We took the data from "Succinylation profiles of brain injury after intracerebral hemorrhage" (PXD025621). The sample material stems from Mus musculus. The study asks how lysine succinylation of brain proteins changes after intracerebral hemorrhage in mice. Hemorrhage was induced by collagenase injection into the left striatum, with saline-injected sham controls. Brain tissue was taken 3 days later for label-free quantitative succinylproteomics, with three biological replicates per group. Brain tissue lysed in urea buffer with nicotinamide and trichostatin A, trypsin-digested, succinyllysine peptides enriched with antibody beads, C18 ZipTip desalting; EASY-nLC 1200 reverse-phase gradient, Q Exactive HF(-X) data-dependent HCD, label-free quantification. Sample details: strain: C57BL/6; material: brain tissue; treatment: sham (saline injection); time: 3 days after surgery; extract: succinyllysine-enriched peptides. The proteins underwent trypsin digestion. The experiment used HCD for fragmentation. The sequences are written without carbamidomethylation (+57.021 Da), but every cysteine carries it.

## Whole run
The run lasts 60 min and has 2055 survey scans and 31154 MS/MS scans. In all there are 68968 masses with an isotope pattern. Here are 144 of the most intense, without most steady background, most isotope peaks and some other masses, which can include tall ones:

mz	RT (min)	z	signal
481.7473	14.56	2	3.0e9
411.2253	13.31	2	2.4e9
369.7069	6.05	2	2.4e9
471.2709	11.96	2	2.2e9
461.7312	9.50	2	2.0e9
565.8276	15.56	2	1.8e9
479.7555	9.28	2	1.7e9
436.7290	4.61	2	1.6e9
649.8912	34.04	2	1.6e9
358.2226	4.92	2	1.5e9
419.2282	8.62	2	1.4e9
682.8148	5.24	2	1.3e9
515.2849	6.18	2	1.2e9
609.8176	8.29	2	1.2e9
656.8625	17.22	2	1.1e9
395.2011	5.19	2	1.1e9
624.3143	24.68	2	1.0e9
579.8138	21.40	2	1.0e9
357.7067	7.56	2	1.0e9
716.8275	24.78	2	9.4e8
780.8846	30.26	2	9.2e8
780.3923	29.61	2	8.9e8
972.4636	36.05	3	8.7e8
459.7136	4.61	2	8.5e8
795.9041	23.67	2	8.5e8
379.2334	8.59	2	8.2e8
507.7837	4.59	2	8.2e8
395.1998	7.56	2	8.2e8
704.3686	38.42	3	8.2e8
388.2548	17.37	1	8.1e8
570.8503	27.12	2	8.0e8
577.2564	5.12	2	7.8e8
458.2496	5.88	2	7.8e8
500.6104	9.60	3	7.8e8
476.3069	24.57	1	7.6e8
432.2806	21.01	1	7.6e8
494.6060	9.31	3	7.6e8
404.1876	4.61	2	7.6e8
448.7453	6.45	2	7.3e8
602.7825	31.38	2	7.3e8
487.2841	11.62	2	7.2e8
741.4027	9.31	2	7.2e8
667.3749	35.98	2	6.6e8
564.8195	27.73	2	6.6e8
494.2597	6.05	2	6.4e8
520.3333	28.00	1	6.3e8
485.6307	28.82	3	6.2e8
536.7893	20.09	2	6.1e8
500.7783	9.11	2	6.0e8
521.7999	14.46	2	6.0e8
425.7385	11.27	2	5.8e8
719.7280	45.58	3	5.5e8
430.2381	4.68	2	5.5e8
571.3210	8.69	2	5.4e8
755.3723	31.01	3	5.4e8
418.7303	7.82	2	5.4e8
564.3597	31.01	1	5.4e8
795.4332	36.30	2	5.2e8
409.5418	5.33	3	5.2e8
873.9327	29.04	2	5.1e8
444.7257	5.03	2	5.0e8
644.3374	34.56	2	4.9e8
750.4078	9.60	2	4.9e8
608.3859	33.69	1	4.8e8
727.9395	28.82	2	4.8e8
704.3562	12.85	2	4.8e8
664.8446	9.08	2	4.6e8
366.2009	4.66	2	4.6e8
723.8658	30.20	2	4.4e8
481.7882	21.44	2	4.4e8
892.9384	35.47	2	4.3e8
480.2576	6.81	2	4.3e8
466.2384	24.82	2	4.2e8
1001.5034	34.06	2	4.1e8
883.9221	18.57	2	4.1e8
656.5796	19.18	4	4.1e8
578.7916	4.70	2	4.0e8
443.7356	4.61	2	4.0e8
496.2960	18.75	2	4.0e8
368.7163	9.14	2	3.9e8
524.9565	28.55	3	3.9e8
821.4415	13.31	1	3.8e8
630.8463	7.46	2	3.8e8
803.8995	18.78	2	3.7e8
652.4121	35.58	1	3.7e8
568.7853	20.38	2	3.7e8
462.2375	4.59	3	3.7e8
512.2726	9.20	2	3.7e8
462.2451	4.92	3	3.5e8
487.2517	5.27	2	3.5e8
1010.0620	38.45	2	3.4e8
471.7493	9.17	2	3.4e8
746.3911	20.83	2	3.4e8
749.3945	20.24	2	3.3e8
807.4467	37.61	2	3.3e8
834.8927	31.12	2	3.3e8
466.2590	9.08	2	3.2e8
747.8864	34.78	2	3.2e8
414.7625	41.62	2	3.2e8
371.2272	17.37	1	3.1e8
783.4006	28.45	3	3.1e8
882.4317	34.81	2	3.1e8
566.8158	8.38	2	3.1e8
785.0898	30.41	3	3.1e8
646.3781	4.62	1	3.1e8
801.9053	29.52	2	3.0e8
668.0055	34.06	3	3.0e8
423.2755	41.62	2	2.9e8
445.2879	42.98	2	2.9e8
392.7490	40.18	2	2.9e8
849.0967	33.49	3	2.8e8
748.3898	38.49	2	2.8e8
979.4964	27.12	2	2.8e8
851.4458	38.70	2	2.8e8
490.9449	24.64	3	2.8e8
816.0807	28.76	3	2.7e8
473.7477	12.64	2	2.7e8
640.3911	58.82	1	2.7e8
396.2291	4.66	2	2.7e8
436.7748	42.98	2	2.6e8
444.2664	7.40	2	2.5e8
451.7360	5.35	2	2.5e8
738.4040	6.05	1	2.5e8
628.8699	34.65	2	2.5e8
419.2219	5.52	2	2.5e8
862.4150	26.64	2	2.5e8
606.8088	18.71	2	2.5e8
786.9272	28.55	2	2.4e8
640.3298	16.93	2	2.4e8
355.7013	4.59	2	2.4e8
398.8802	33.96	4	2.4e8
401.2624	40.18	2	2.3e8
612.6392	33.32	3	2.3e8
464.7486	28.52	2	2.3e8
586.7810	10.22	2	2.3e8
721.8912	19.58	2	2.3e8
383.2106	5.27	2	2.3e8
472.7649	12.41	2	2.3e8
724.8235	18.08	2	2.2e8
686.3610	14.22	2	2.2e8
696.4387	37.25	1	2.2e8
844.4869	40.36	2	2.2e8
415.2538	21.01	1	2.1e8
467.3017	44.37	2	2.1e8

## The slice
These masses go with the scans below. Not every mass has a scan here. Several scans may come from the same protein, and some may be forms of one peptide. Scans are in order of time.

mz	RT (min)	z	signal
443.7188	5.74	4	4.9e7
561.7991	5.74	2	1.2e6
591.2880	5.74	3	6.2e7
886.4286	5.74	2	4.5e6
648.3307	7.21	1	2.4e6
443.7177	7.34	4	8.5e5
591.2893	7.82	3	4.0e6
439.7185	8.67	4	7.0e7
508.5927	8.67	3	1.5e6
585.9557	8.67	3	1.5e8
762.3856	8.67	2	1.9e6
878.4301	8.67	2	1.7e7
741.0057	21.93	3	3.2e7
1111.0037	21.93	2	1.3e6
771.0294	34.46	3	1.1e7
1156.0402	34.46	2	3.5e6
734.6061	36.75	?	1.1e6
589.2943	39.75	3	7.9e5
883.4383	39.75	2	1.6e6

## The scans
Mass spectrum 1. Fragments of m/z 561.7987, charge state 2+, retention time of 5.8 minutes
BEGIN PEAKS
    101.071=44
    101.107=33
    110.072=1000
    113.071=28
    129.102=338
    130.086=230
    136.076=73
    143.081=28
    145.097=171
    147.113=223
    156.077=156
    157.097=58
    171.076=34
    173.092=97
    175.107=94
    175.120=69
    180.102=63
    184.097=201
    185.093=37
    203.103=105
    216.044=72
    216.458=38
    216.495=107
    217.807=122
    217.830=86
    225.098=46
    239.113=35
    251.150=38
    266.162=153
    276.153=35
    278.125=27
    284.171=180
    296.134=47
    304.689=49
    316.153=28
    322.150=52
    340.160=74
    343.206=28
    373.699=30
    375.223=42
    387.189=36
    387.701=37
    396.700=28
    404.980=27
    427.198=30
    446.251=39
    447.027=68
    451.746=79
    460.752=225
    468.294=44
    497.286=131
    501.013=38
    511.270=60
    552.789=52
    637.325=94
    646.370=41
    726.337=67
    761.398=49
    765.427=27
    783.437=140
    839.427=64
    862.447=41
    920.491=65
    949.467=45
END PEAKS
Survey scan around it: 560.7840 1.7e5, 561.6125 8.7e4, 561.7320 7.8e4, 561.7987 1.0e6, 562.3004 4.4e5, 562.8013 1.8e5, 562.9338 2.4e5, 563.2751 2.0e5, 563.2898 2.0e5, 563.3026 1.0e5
Proposed peptides:
1. TTHSK(+100.02)AIHK (fairly confident, 90%)
Labelled peaks:
y1	147.11
y2	284.17
y4	468.29
y6	783.44
y7	920.49
y7 2+	460.75
y8 2+	511.27
b2	203.10
b3	340.16
b4	427.20
b6	726.34
b7	839.43
y1-H2O	129.10
y1-NH3	130.09
y2-H2O	266.16
y6-H2O	765.43
y7-H2O 2+	451.75
b2-H2O	185.09
b3-H2O	322.15
a2	175.11
p-H2O 2+	552.79
internal-HS	225.10
internal-TH	239.11
internal-IH	251.15
internal-SK(+100.02)	316.15
internal-SK(+100.02)A	387.19
immonium K	101.11
immonium H	110.07

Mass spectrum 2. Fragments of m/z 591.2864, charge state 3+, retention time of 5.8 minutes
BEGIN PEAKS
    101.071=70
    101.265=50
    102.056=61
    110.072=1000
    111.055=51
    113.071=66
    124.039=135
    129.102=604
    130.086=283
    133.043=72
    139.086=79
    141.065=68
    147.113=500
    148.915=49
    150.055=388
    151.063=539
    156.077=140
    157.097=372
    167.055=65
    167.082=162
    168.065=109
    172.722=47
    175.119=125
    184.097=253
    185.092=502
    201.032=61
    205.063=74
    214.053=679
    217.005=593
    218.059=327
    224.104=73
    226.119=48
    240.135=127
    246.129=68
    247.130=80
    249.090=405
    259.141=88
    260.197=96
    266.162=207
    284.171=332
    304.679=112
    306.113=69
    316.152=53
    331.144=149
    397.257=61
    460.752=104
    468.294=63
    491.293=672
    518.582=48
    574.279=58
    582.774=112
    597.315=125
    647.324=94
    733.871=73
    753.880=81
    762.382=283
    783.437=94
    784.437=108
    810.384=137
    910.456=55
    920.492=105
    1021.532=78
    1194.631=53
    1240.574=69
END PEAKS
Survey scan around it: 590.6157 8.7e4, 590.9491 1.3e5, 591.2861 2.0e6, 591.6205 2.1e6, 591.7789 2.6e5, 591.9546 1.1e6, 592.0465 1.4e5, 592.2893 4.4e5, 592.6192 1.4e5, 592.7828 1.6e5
Compared with scan 1, this peptide measures about 649.25 Da heavier. The two peak together, so the shorter may have broken off the longer in the ion source. Recurring here: that scan's y1, y2, y4, y6, y7 and y7 2+.
Proposed peptides:
1. TM(+15.99)GCLATTHSK(+100.02)AIHK (confident, 99%)
Labelled peaks:
y1	147.11
y2	284.17
y3	397.26
y4	468.29
y6	783.44
y7	920.49
y7 2+	460.75
y8	1021.53
y10 2+	597.32
y12 2+	733.87
y13 2+	762.38
b2	249.09
b3	306.11
y1-H2O	129.10
y1-NH3	130.09
y2-H2O	266.16
y13-NH3 2+	753.88
b2-CH4SO	185.09
internal-GCL	331.14
immonium H	110.07
immonium C(cam)	133.04

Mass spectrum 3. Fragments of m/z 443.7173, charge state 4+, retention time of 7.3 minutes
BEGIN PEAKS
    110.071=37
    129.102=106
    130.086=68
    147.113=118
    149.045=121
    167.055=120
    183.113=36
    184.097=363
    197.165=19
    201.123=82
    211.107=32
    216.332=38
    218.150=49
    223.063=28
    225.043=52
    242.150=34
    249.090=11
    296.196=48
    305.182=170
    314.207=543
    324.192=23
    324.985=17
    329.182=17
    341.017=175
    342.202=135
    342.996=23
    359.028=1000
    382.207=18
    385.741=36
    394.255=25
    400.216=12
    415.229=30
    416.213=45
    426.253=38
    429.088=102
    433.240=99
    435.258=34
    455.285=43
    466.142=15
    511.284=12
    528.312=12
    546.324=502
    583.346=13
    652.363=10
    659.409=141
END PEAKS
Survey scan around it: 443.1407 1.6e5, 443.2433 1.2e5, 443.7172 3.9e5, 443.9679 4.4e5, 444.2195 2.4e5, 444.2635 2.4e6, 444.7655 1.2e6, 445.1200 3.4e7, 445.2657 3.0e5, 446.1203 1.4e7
Proposed peptides:
1. TM(+15.99)GCLATTHSK(+100.02)AIHK (fairly confident, 90%)
Labelled peaks:
y1	147.11
y8 2+	511.28
b2	249.09
b4	466.14
y1-H2O	129.10
y1-NH3	130.09
immonium H	110.07

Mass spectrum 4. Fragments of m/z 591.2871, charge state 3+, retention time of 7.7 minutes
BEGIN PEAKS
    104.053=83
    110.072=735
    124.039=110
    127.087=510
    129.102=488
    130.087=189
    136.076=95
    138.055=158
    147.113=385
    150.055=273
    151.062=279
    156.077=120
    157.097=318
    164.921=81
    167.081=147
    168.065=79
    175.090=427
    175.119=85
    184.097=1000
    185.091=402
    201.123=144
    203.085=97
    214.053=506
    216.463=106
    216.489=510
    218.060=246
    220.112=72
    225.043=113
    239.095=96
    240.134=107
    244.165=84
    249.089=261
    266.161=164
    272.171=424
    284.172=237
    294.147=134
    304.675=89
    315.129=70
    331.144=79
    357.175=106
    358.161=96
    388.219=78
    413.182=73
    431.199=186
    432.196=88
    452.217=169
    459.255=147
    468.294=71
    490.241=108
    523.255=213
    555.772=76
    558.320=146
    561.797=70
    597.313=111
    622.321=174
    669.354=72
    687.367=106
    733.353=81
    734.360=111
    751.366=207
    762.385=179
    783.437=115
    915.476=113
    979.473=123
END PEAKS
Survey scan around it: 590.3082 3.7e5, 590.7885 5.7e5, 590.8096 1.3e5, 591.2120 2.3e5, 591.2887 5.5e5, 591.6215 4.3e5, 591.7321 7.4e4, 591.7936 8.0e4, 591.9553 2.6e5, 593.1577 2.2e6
Same precursor as scan 2, but 2 min later. Shared peaks include scan 2's b2, y1, y2, y4, y6, y10 2+ and y13 2+.
Proposed peptides:
1. TM(+15.99)GCLATTHSK(+100.02)AIHK (confident, 99%)
Labelled peaks:
y1	147.11
y2	284.17
y4	468.29
y6	783.44
y9 2+	561.80
y10 2+	597.31
y13 2+	762.39
b2	249.09
y1-H2O	129.10
y1-NH3	130.09
y2-H2O	266.16
b2-CH4SO	185.09
immonium M	104.05
immonium H	110.07

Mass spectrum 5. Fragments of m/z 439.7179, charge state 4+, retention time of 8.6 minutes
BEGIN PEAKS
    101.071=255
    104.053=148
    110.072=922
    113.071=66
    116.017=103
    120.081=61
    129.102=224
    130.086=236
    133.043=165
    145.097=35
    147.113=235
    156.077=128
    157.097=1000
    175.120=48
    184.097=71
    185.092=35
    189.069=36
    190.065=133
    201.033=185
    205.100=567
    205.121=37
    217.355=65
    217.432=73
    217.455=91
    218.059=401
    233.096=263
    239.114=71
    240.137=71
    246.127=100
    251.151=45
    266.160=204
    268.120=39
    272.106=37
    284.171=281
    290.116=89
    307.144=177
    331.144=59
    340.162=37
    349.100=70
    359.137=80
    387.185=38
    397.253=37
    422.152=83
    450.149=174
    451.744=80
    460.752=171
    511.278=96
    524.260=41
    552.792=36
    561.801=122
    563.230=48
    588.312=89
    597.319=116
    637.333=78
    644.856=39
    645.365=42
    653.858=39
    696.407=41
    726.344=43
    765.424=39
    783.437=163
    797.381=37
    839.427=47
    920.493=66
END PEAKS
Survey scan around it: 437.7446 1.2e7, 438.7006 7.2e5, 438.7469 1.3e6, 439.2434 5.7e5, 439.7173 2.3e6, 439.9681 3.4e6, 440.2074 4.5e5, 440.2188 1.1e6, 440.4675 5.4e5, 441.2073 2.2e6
Against scan 2, this peptide measures about 15.99 Da lighter. Shared peaks include that scan's y1, y2, y3, y6, y7, y7 2+ and y10 2+. Shifted by that mass: scan 2's b2 to 233.10, b3 to 290.12.
Proposed peptides:
1. TMGCLATTHSK(+100.02)AIHK (confident, 99%)
Labelled peaks:
y1	147.11
y2	284.17
y3	397.25
y5	696.41
y6	783.44
y7	920.49
y7 2+	460.75
y8 2+	511.28
y9 2+	561.80
y10 2+	597.32
y11 2+	653.86
b2	233.10
b3	290.12
b4	450.15
b5	563.23
y1-H2O	129.10
y1-NH3	130.09
y2-H2O	266.16
y6-H2O	765.42
y7-H2O 2+	451.74
y9-H2O 2+	552.79
y10-H2O 2+	588.31
y11-H2O 2+	644.86
b3-H2O	272.11
a2	205.10
a4	422.15
internal-MG	189.07
internal-GC-CO	190.07
internal-GC	218.06
internal-TH	239.11
internal-IH	251.15
internal-GCL	331.14
internal-TTH	340.16
internal-MGC	349.10
internal-SK(+100.02)A	387.19
immonium M	104.05
immonium H	110.07
immonium C(cam)	133.04

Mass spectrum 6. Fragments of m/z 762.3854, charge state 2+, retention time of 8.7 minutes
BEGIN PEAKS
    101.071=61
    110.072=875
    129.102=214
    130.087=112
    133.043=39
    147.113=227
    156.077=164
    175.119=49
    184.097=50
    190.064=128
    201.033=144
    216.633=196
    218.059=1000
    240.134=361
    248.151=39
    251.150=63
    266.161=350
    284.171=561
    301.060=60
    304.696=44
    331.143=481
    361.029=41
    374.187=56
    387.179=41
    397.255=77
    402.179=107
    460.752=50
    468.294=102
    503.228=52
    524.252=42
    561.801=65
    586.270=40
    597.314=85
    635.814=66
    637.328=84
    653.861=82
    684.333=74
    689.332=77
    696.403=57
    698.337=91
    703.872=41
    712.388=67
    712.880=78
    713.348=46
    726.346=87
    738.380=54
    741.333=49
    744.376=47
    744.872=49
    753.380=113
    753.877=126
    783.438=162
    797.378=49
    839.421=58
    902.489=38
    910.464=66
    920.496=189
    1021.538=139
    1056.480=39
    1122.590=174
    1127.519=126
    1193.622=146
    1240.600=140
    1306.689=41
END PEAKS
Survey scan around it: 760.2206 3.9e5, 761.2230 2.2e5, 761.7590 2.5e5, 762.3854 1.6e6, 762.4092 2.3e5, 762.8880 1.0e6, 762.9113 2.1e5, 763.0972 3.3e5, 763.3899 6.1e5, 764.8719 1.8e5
Compared with scan 5, this peptide measures about 232.09 Da lighter. The two peak together, so the shorter may have broken off the longer in the ion source. Shared peaks include scan 5's y3, y5, y6, y7, y7 2+, y9 2+, y10 2+ and y11 2+. Moved by the same mass: that scan's b4 to 218.06 (b2 here), b5 to 331.14 (b3 here).
Proposed peptides:
1. GCLATTHSK(+100.02)AIHK (fairly confident, 90%)
Labelled peaks:
y1	147.11
y2	284.17
y3	397.26
y4	468.29
y5	696.40
y6	783.44
y7	920.50
y7 2+	460.75
y8	1021.54
y9	1122.59
y9 2+	561.80
y10	1193.62
y10 2+	597.31
y11 2+	653.86
b2	218.06
b3	331.14
b4	402.18
b5	503.23
b7	741.33
b9	1056.48
b10	1127.52
b11	1240.60
b12 2+	689.33
y1-H2O	129.10
y1-NH3	130.09
y2-H2O	266.16
y7-H2O	902.49
b6-H2O	586.27
a2	190.06
a4	374.19
p-H2O 2+	753.38
p-NH3 2+	753.88
internal-IH	251.15
immonium H	110.07
immonium C(cam)	133.04

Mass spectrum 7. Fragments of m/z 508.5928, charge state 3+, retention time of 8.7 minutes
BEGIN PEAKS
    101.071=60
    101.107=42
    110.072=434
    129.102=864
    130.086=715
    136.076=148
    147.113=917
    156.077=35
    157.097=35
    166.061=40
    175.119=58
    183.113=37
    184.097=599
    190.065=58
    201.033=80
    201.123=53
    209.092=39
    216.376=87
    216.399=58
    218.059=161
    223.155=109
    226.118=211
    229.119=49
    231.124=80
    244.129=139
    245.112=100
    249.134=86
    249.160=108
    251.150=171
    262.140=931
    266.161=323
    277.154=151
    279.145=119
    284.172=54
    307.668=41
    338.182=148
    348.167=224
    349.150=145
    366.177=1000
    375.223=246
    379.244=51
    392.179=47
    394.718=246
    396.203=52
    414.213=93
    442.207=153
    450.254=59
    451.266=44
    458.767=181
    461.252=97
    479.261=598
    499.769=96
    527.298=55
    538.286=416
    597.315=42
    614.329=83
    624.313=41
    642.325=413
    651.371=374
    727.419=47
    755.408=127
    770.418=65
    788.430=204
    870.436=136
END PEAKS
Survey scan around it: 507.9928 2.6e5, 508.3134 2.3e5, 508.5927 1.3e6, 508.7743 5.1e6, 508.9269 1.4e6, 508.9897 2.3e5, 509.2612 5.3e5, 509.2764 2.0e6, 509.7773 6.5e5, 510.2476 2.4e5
Proposed peptides:
1. GCLATTHSK(+100.02)AIHK (tentative, 40%)
Labelled peaks:
y1	147.11
y2	284.17
y10 2+	597.32
b2	218.06
y1-H2O	129.10
y1-NH3	130.09
y2-H2O	266.16
y3-H2O	379.24
y4-NH3	451.27
a2	190.07
immonium K	101.11
immonium H	110.07

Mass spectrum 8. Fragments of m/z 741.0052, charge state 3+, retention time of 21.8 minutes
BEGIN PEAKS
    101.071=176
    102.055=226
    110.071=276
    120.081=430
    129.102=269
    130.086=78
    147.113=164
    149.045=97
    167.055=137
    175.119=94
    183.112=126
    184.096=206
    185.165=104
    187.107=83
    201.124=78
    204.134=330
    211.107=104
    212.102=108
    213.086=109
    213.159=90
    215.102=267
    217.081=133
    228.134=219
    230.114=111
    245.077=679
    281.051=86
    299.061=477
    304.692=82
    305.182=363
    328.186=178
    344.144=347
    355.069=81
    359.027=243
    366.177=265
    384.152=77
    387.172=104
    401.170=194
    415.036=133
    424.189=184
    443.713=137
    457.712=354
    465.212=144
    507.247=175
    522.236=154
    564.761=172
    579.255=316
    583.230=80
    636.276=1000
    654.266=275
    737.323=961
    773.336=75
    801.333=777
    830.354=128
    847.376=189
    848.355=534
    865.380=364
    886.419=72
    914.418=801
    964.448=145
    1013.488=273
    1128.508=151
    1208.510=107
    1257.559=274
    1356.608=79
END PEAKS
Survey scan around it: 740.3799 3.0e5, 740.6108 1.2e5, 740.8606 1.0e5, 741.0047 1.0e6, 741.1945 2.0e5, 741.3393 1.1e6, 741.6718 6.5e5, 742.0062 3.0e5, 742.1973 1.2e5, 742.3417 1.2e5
Proposed peptides:
1. K(+100.02)HGCAFLVDEVQTGGGCTGK (confident, 99%)
Labelled peaks:
y1	147.11
y2	204.13
y3	305.18
y4	465.21
y5	522.24
y6	579.26
y7	636.28
y8	737.32
y9	865.38
y10	964.45
y12	1208.51
b2	366.18
b3 2+	212.10
b4	583.23
b5	654.27
b6	801.33
b6 2+	401.17
b7	914.42
b7 2+	457.71
b8	1013.49
b8 2+	507.25
b9	1128.51
b9 2+	564.76
b10	1257.56
y1-H2O	129.10
y1-NH3	130.09
y2-NH3	187.11
y9-H2O	847.38
y9-NH3	848.36
y9-H2O 2+	424.19
a1	201.12
a6	773.34
a7	886.42
internal-LV-CO	185.17
internal-LV	213.16
internal-VD	215.10
internal-DE-CO	217.08
internal-VQ	228.13
internal-QT	230.11
internal-DE	245.08
internal-LVD	328.19
internal-VDE	344.14
immonium Q	101.07
immonium E	102.06
immonium H	110.07
immonium F	120.08

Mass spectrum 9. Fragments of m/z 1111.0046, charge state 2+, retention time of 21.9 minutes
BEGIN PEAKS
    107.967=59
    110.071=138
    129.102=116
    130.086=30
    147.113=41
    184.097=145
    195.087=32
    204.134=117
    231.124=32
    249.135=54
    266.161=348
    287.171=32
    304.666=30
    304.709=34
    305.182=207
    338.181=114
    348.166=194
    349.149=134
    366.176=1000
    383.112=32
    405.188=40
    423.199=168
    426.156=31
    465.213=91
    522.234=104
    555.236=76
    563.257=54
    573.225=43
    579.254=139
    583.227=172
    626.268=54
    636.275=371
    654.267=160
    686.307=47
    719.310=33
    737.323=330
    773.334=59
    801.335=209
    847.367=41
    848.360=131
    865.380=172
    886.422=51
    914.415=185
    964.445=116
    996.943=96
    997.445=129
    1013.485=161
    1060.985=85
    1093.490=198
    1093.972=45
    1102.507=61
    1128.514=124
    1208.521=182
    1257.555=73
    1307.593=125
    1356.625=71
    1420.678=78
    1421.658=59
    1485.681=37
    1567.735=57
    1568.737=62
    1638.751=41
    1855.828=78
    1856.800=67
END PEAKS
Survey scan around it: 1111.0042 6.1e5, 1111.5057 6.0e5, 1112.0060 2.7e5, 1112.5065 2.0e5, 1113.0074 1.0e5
Same neutral mass as scan 8, in a different charge state and at about the same time. The peaks in common include that scan's y4, y5, y6, y7, y8, y9, y10 and y12.
Proposed peptides:
1. K(+100.02)HGCAFLVDEVQTGGGCTGK (confident, 99%)
Labelled peaks:
y1	147.11
y2	204.13
y3	305.18
y4	465.21
y5	522.23
y6	579.25
y7	636.28
y8	737.32
y9	865.38
y10	964.45
y11	1093.49
y12	1208.52
y13	1307.59
y14	1420.68
y15	1567.74
y18	1855.83
y19 2+	996.94
b2	366.18
b3	423.20
b4	583.23
b5	654.27
b6	801.34
b7	914.42
b8	1013.49
b9	1128.51
b10	1257.56
b11	1356.63
y1-H2O	129.10
y1-NH3	130.09
y3-H2O	287.17
y8-H2O	719.31
y9-H2O	847.37
y9-NH3	848.36
b2-H2O	348.17
b2-NH3	349.15
b3-H2O	405.19
a2	338.18
a4	555.24
a5	626.27
a6	773.33
a7	886.42
internal-HG	195.09
internal-HGCA	426.16
immonium H	110.07
y19 2+ iso1	997.45
y15 iso1	1568.74

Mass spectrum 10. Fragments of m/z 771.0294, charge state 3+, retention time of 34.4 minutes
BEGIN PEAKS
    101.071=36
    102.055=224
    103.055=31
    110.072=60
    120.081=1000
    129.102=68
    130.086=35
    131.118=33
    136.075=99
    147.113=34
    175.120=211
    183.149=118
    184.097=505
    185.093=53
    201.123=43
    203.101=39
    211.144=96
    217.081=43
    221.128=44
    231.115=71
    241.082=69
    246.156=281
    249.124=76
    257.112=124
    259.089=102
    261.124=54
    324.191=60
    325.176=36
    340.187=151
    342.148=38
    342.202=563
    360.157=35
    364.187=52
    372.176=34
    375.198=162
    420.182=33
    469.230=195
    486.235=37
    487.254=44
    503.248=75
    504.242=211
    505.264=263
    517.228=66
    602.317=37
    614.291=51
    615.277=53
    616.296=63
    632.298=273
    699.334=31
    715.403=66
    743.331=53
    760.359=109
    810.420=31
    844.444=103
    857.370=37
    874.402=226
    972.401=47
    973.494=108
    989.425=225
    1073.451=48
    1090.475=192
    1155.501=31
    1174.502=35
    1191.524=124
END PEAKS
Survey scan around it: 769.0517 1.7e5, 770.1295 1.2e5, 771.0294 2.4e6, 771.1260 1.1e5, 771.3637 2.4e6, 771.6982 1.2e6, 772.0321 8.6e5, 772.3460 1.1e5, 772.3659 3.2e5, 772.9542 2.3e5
Proposed peptides:
1. LK(+100.02)YPLEEFTTDNQQEEAR (confident, 99%)
Labelled peaks:
y1	175.12
y2	246.16
y3	375.20
y4	504.24
y5	632.30
y6	760.36
y7	874.40
y8	989.43
y9	1090.48
y10	1191.52
b2	342.20
b3	505.26
b4	602.32
b5	715.40
b6	844.44
b7	973.49
y4-H2O	486.24
y5-H2O	614.29
y5-NH3	615.28
y6-NH3	743.33
y7-NH3	857.37
y8-NH3	972.40
y9-NH3	1073.45
y10-NH3	1174.50
b2-H2O	324.19
b2-NH3	325.18
internal-PL-CO	183.15
internal-TT-H2O	185.09
internal-TT	203.10
internal-PL	211.14
internal-TD	217.08
internal-FT-CO	221.13
internal-FT-H2O	231.12
internal-FT	249.12
internal-YP	261.12
internal-PLE	340.19
internal-LEE	372.18
internal-PLEE	469.23
internal-YPLE	503.25
internal-PLEEF	616.30
immonium Q	101.07
immonium E	102.06
immonium F	120.08
immonium Y	136.08

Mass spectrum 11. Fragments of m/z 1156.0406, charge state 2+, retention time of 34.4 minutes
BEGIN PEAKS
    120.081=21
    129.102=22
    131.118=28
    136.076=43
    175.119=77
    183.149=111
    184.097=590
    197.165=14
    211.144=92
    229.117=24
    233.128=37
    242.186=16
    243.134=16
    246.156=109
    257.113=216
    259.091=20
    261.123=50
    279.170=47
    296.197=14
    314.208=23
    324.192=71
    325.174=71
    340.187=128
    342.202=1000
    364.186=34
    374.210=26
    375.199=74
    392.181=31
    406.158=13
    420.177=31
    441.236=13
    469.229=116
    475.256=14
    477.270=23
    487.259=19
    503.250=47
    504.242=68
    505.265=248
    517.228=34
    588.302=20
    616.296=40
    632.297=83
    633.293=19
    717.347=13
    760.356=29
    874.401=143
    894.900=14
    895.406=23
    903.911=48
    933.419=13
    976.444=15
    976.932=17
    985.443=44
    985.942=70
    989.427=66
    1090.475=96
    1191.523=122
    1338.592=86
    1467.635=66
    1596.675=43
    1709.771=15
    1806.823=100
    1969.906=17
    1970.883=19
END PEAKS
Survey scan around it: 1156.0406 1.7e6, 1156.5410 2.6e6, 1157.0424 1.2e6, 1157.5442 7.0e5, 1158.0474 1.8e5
The same neutral mass as scan 10, at another charge and at about the same time. Recurring here: that scan's y3, y4, y5, y6, y7, y8, y9 and y10.
Proposed peptides:
1. LK(+100.02)YPLEEFTTDNQQEEAR (confident, 99%)
Labelled peaks:
y1	175.12
y2	246.16
y3	375.20
y4	504.24
y5	632.30
y6	760.36
y7	874.40
y8	989.43
y9	1090.48
y10	1191.52
y11	1338.59
y12	1467.64
y13	1596.68
y14	1709.77
y15	1806.82
y15 2+	903.91
y16 2+	985.44
b2	342.20
b3	505.27
y15-H2O 2+	894.90
y16-H2O 2+	976.44
y16-NH3 2+	976.93
b2-H2O	324.19
b2-NH3	325.17
b3-H2O	487.26
a2	314.21
a3	477.27
internal-PL-CO	183.15
internal-PL	211.14
internal-YP-CO	233.13
internal-LE	243.13
internal-EE	259.09
internal-YP	261.12
internal-PLE	340.19
internal-K(+100.02)Y-CO	364.19
internal-YPL	374.21
internal-K(+100.02)Y	392.18
internal-EEF	406.16
internal-PLEE	469.23
internal-YPLE	503.25
internal-PLEEF	616.30
internal-PLEEFT	717.35
immonium F	120.08
immonium Y	136.08
y15-H2O 2+ iso1	895.41
y16 2+ iso1	985.94

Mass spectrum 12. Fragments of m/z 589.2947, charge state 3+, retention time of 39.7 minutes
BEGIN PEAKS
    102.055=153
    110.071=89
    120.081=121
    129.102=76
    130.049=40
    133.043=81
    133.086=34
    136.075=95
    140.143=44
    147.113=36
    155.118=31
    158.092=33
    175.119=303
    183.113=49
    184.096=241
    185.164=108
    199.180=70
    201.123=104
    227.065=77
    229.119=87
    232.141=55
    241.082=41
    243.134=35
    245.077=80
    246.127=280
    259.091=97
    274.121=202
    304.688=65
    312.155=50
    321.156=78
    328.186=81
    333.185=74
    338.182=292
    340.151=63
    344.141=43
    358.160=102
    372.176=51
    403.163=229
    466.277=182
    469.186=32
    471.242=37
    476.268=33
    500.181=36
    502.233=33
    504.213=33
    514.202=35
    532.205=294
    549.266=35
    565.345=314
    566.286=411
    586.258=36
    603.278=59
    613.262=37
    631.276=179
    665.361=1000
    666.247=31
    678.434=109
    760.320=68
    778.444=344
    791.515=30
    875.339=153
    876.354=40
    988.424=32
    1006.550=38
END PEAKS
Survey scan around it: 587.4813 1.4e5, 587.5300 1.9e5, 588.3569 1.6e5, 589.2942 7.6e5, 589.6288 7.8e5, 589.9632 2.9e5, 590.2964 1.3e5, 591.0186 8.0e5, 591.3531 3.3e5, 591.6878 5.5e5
Proposed peptides:
1. CLEEVEDLIVK(+100.02)YR (confident, 99%)
Labelled peaks:
y1	175.12
y2	338.18
y3	566.29
y4	665.36
y4 2+	333.19
y5	778.44
y7	1006.55
b2	274.12
b3	403.16
b4	532.21
b5	631.28
b6	760.32
b7	875.34
b8	988.42
y1-NH3	158.09
y2-NH3	321.16
y3-NH3	549.27
b4-H2O	514.20
b5-H2O	613.26
a1	133.04
a2	246.13
a4	504.21
a5	603.28
internal-EV-CO	201.12
internal-ED-H2O	227.07
internal-EV	229.12
internal-EE-H2O	241.08
internal-LE	243.13
internal-ED	245.08
internal-EE	259.09
internal-VK(+100.02)	328.19
internal-EEV-H2O	340.15
internal-VED	344.14
internal-EEV	358.16
internal-LEE	372.18
internal-LEEV	471.24
immonium E	102.06
immonium Y	136.08

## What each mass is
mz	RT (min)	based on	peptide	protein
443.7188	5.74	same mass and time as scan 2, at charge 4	TM(+15.99)GCLATTHSK(+100.02)AIHK	Abat
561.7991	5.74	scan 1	TTHSK(+100.02)AIHK	Abat
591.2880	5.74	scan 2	TM(+15.99)GCLATTHSK(+100.02)AIHK	Abat
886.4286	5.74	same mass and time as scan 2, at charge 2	TM(+15.99)GCLATTHSK(+100.02)AIHK	Abat
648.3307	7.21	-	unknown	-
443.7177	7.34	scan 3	TM(+15.99)GCLATTHSK(+100.02)AIHK	Abat
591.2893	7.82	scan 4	TM(+15.99)GCLATTHSK(+100.02)AIHK	Abat
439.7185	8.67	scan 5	TMGCLATTHSK(+100.02)AIHK	Abat
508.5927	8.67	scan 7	GCLATTHSK(+100.02)AIHK (only a guess)	Abat, if the peptide is right
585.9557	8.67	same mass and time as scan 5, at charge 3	TMGCLATTHSK(+100.02)AIHK	Abat
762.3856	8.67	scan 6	GCLATTHSK(+100.02)AIHK	Abat
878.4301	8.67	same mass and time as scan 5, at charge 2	TMGCLATTHSK(+100.02)AIHK	Abat
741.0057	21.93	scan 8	K(+100.02)HGCAFLVDEVQTGGGCTGK	Abat
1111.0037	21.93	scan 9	K(+100.02)HGCAFLVDEVQTGGGCTGK	Abat
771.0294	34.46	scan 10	LK(+100.02)YPLEEFTTDNQQEEAR	Abat
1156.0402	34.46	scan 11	LK(+100.02)YPLEEFTTDNQQEEAR	Abat
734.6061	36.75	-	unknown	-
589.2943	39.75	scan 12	CLEEVEDLIVK(+100.02)YR	Abat
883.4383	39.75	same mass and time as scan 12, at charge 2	CLEEVEDLIVK(+100.02)YR	Abat

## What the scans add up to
- Scans 1, 2, 3, 4, 5, 6, 8, 9, 10, 11 and 12: 6 peptides of 4-aminobutyrate aminotransferase, mitochondrial (Abat, P61922). These scans cover residues 221-235, 251-281 and 318-337 of its 500 residues. Scan 7 may belong here too.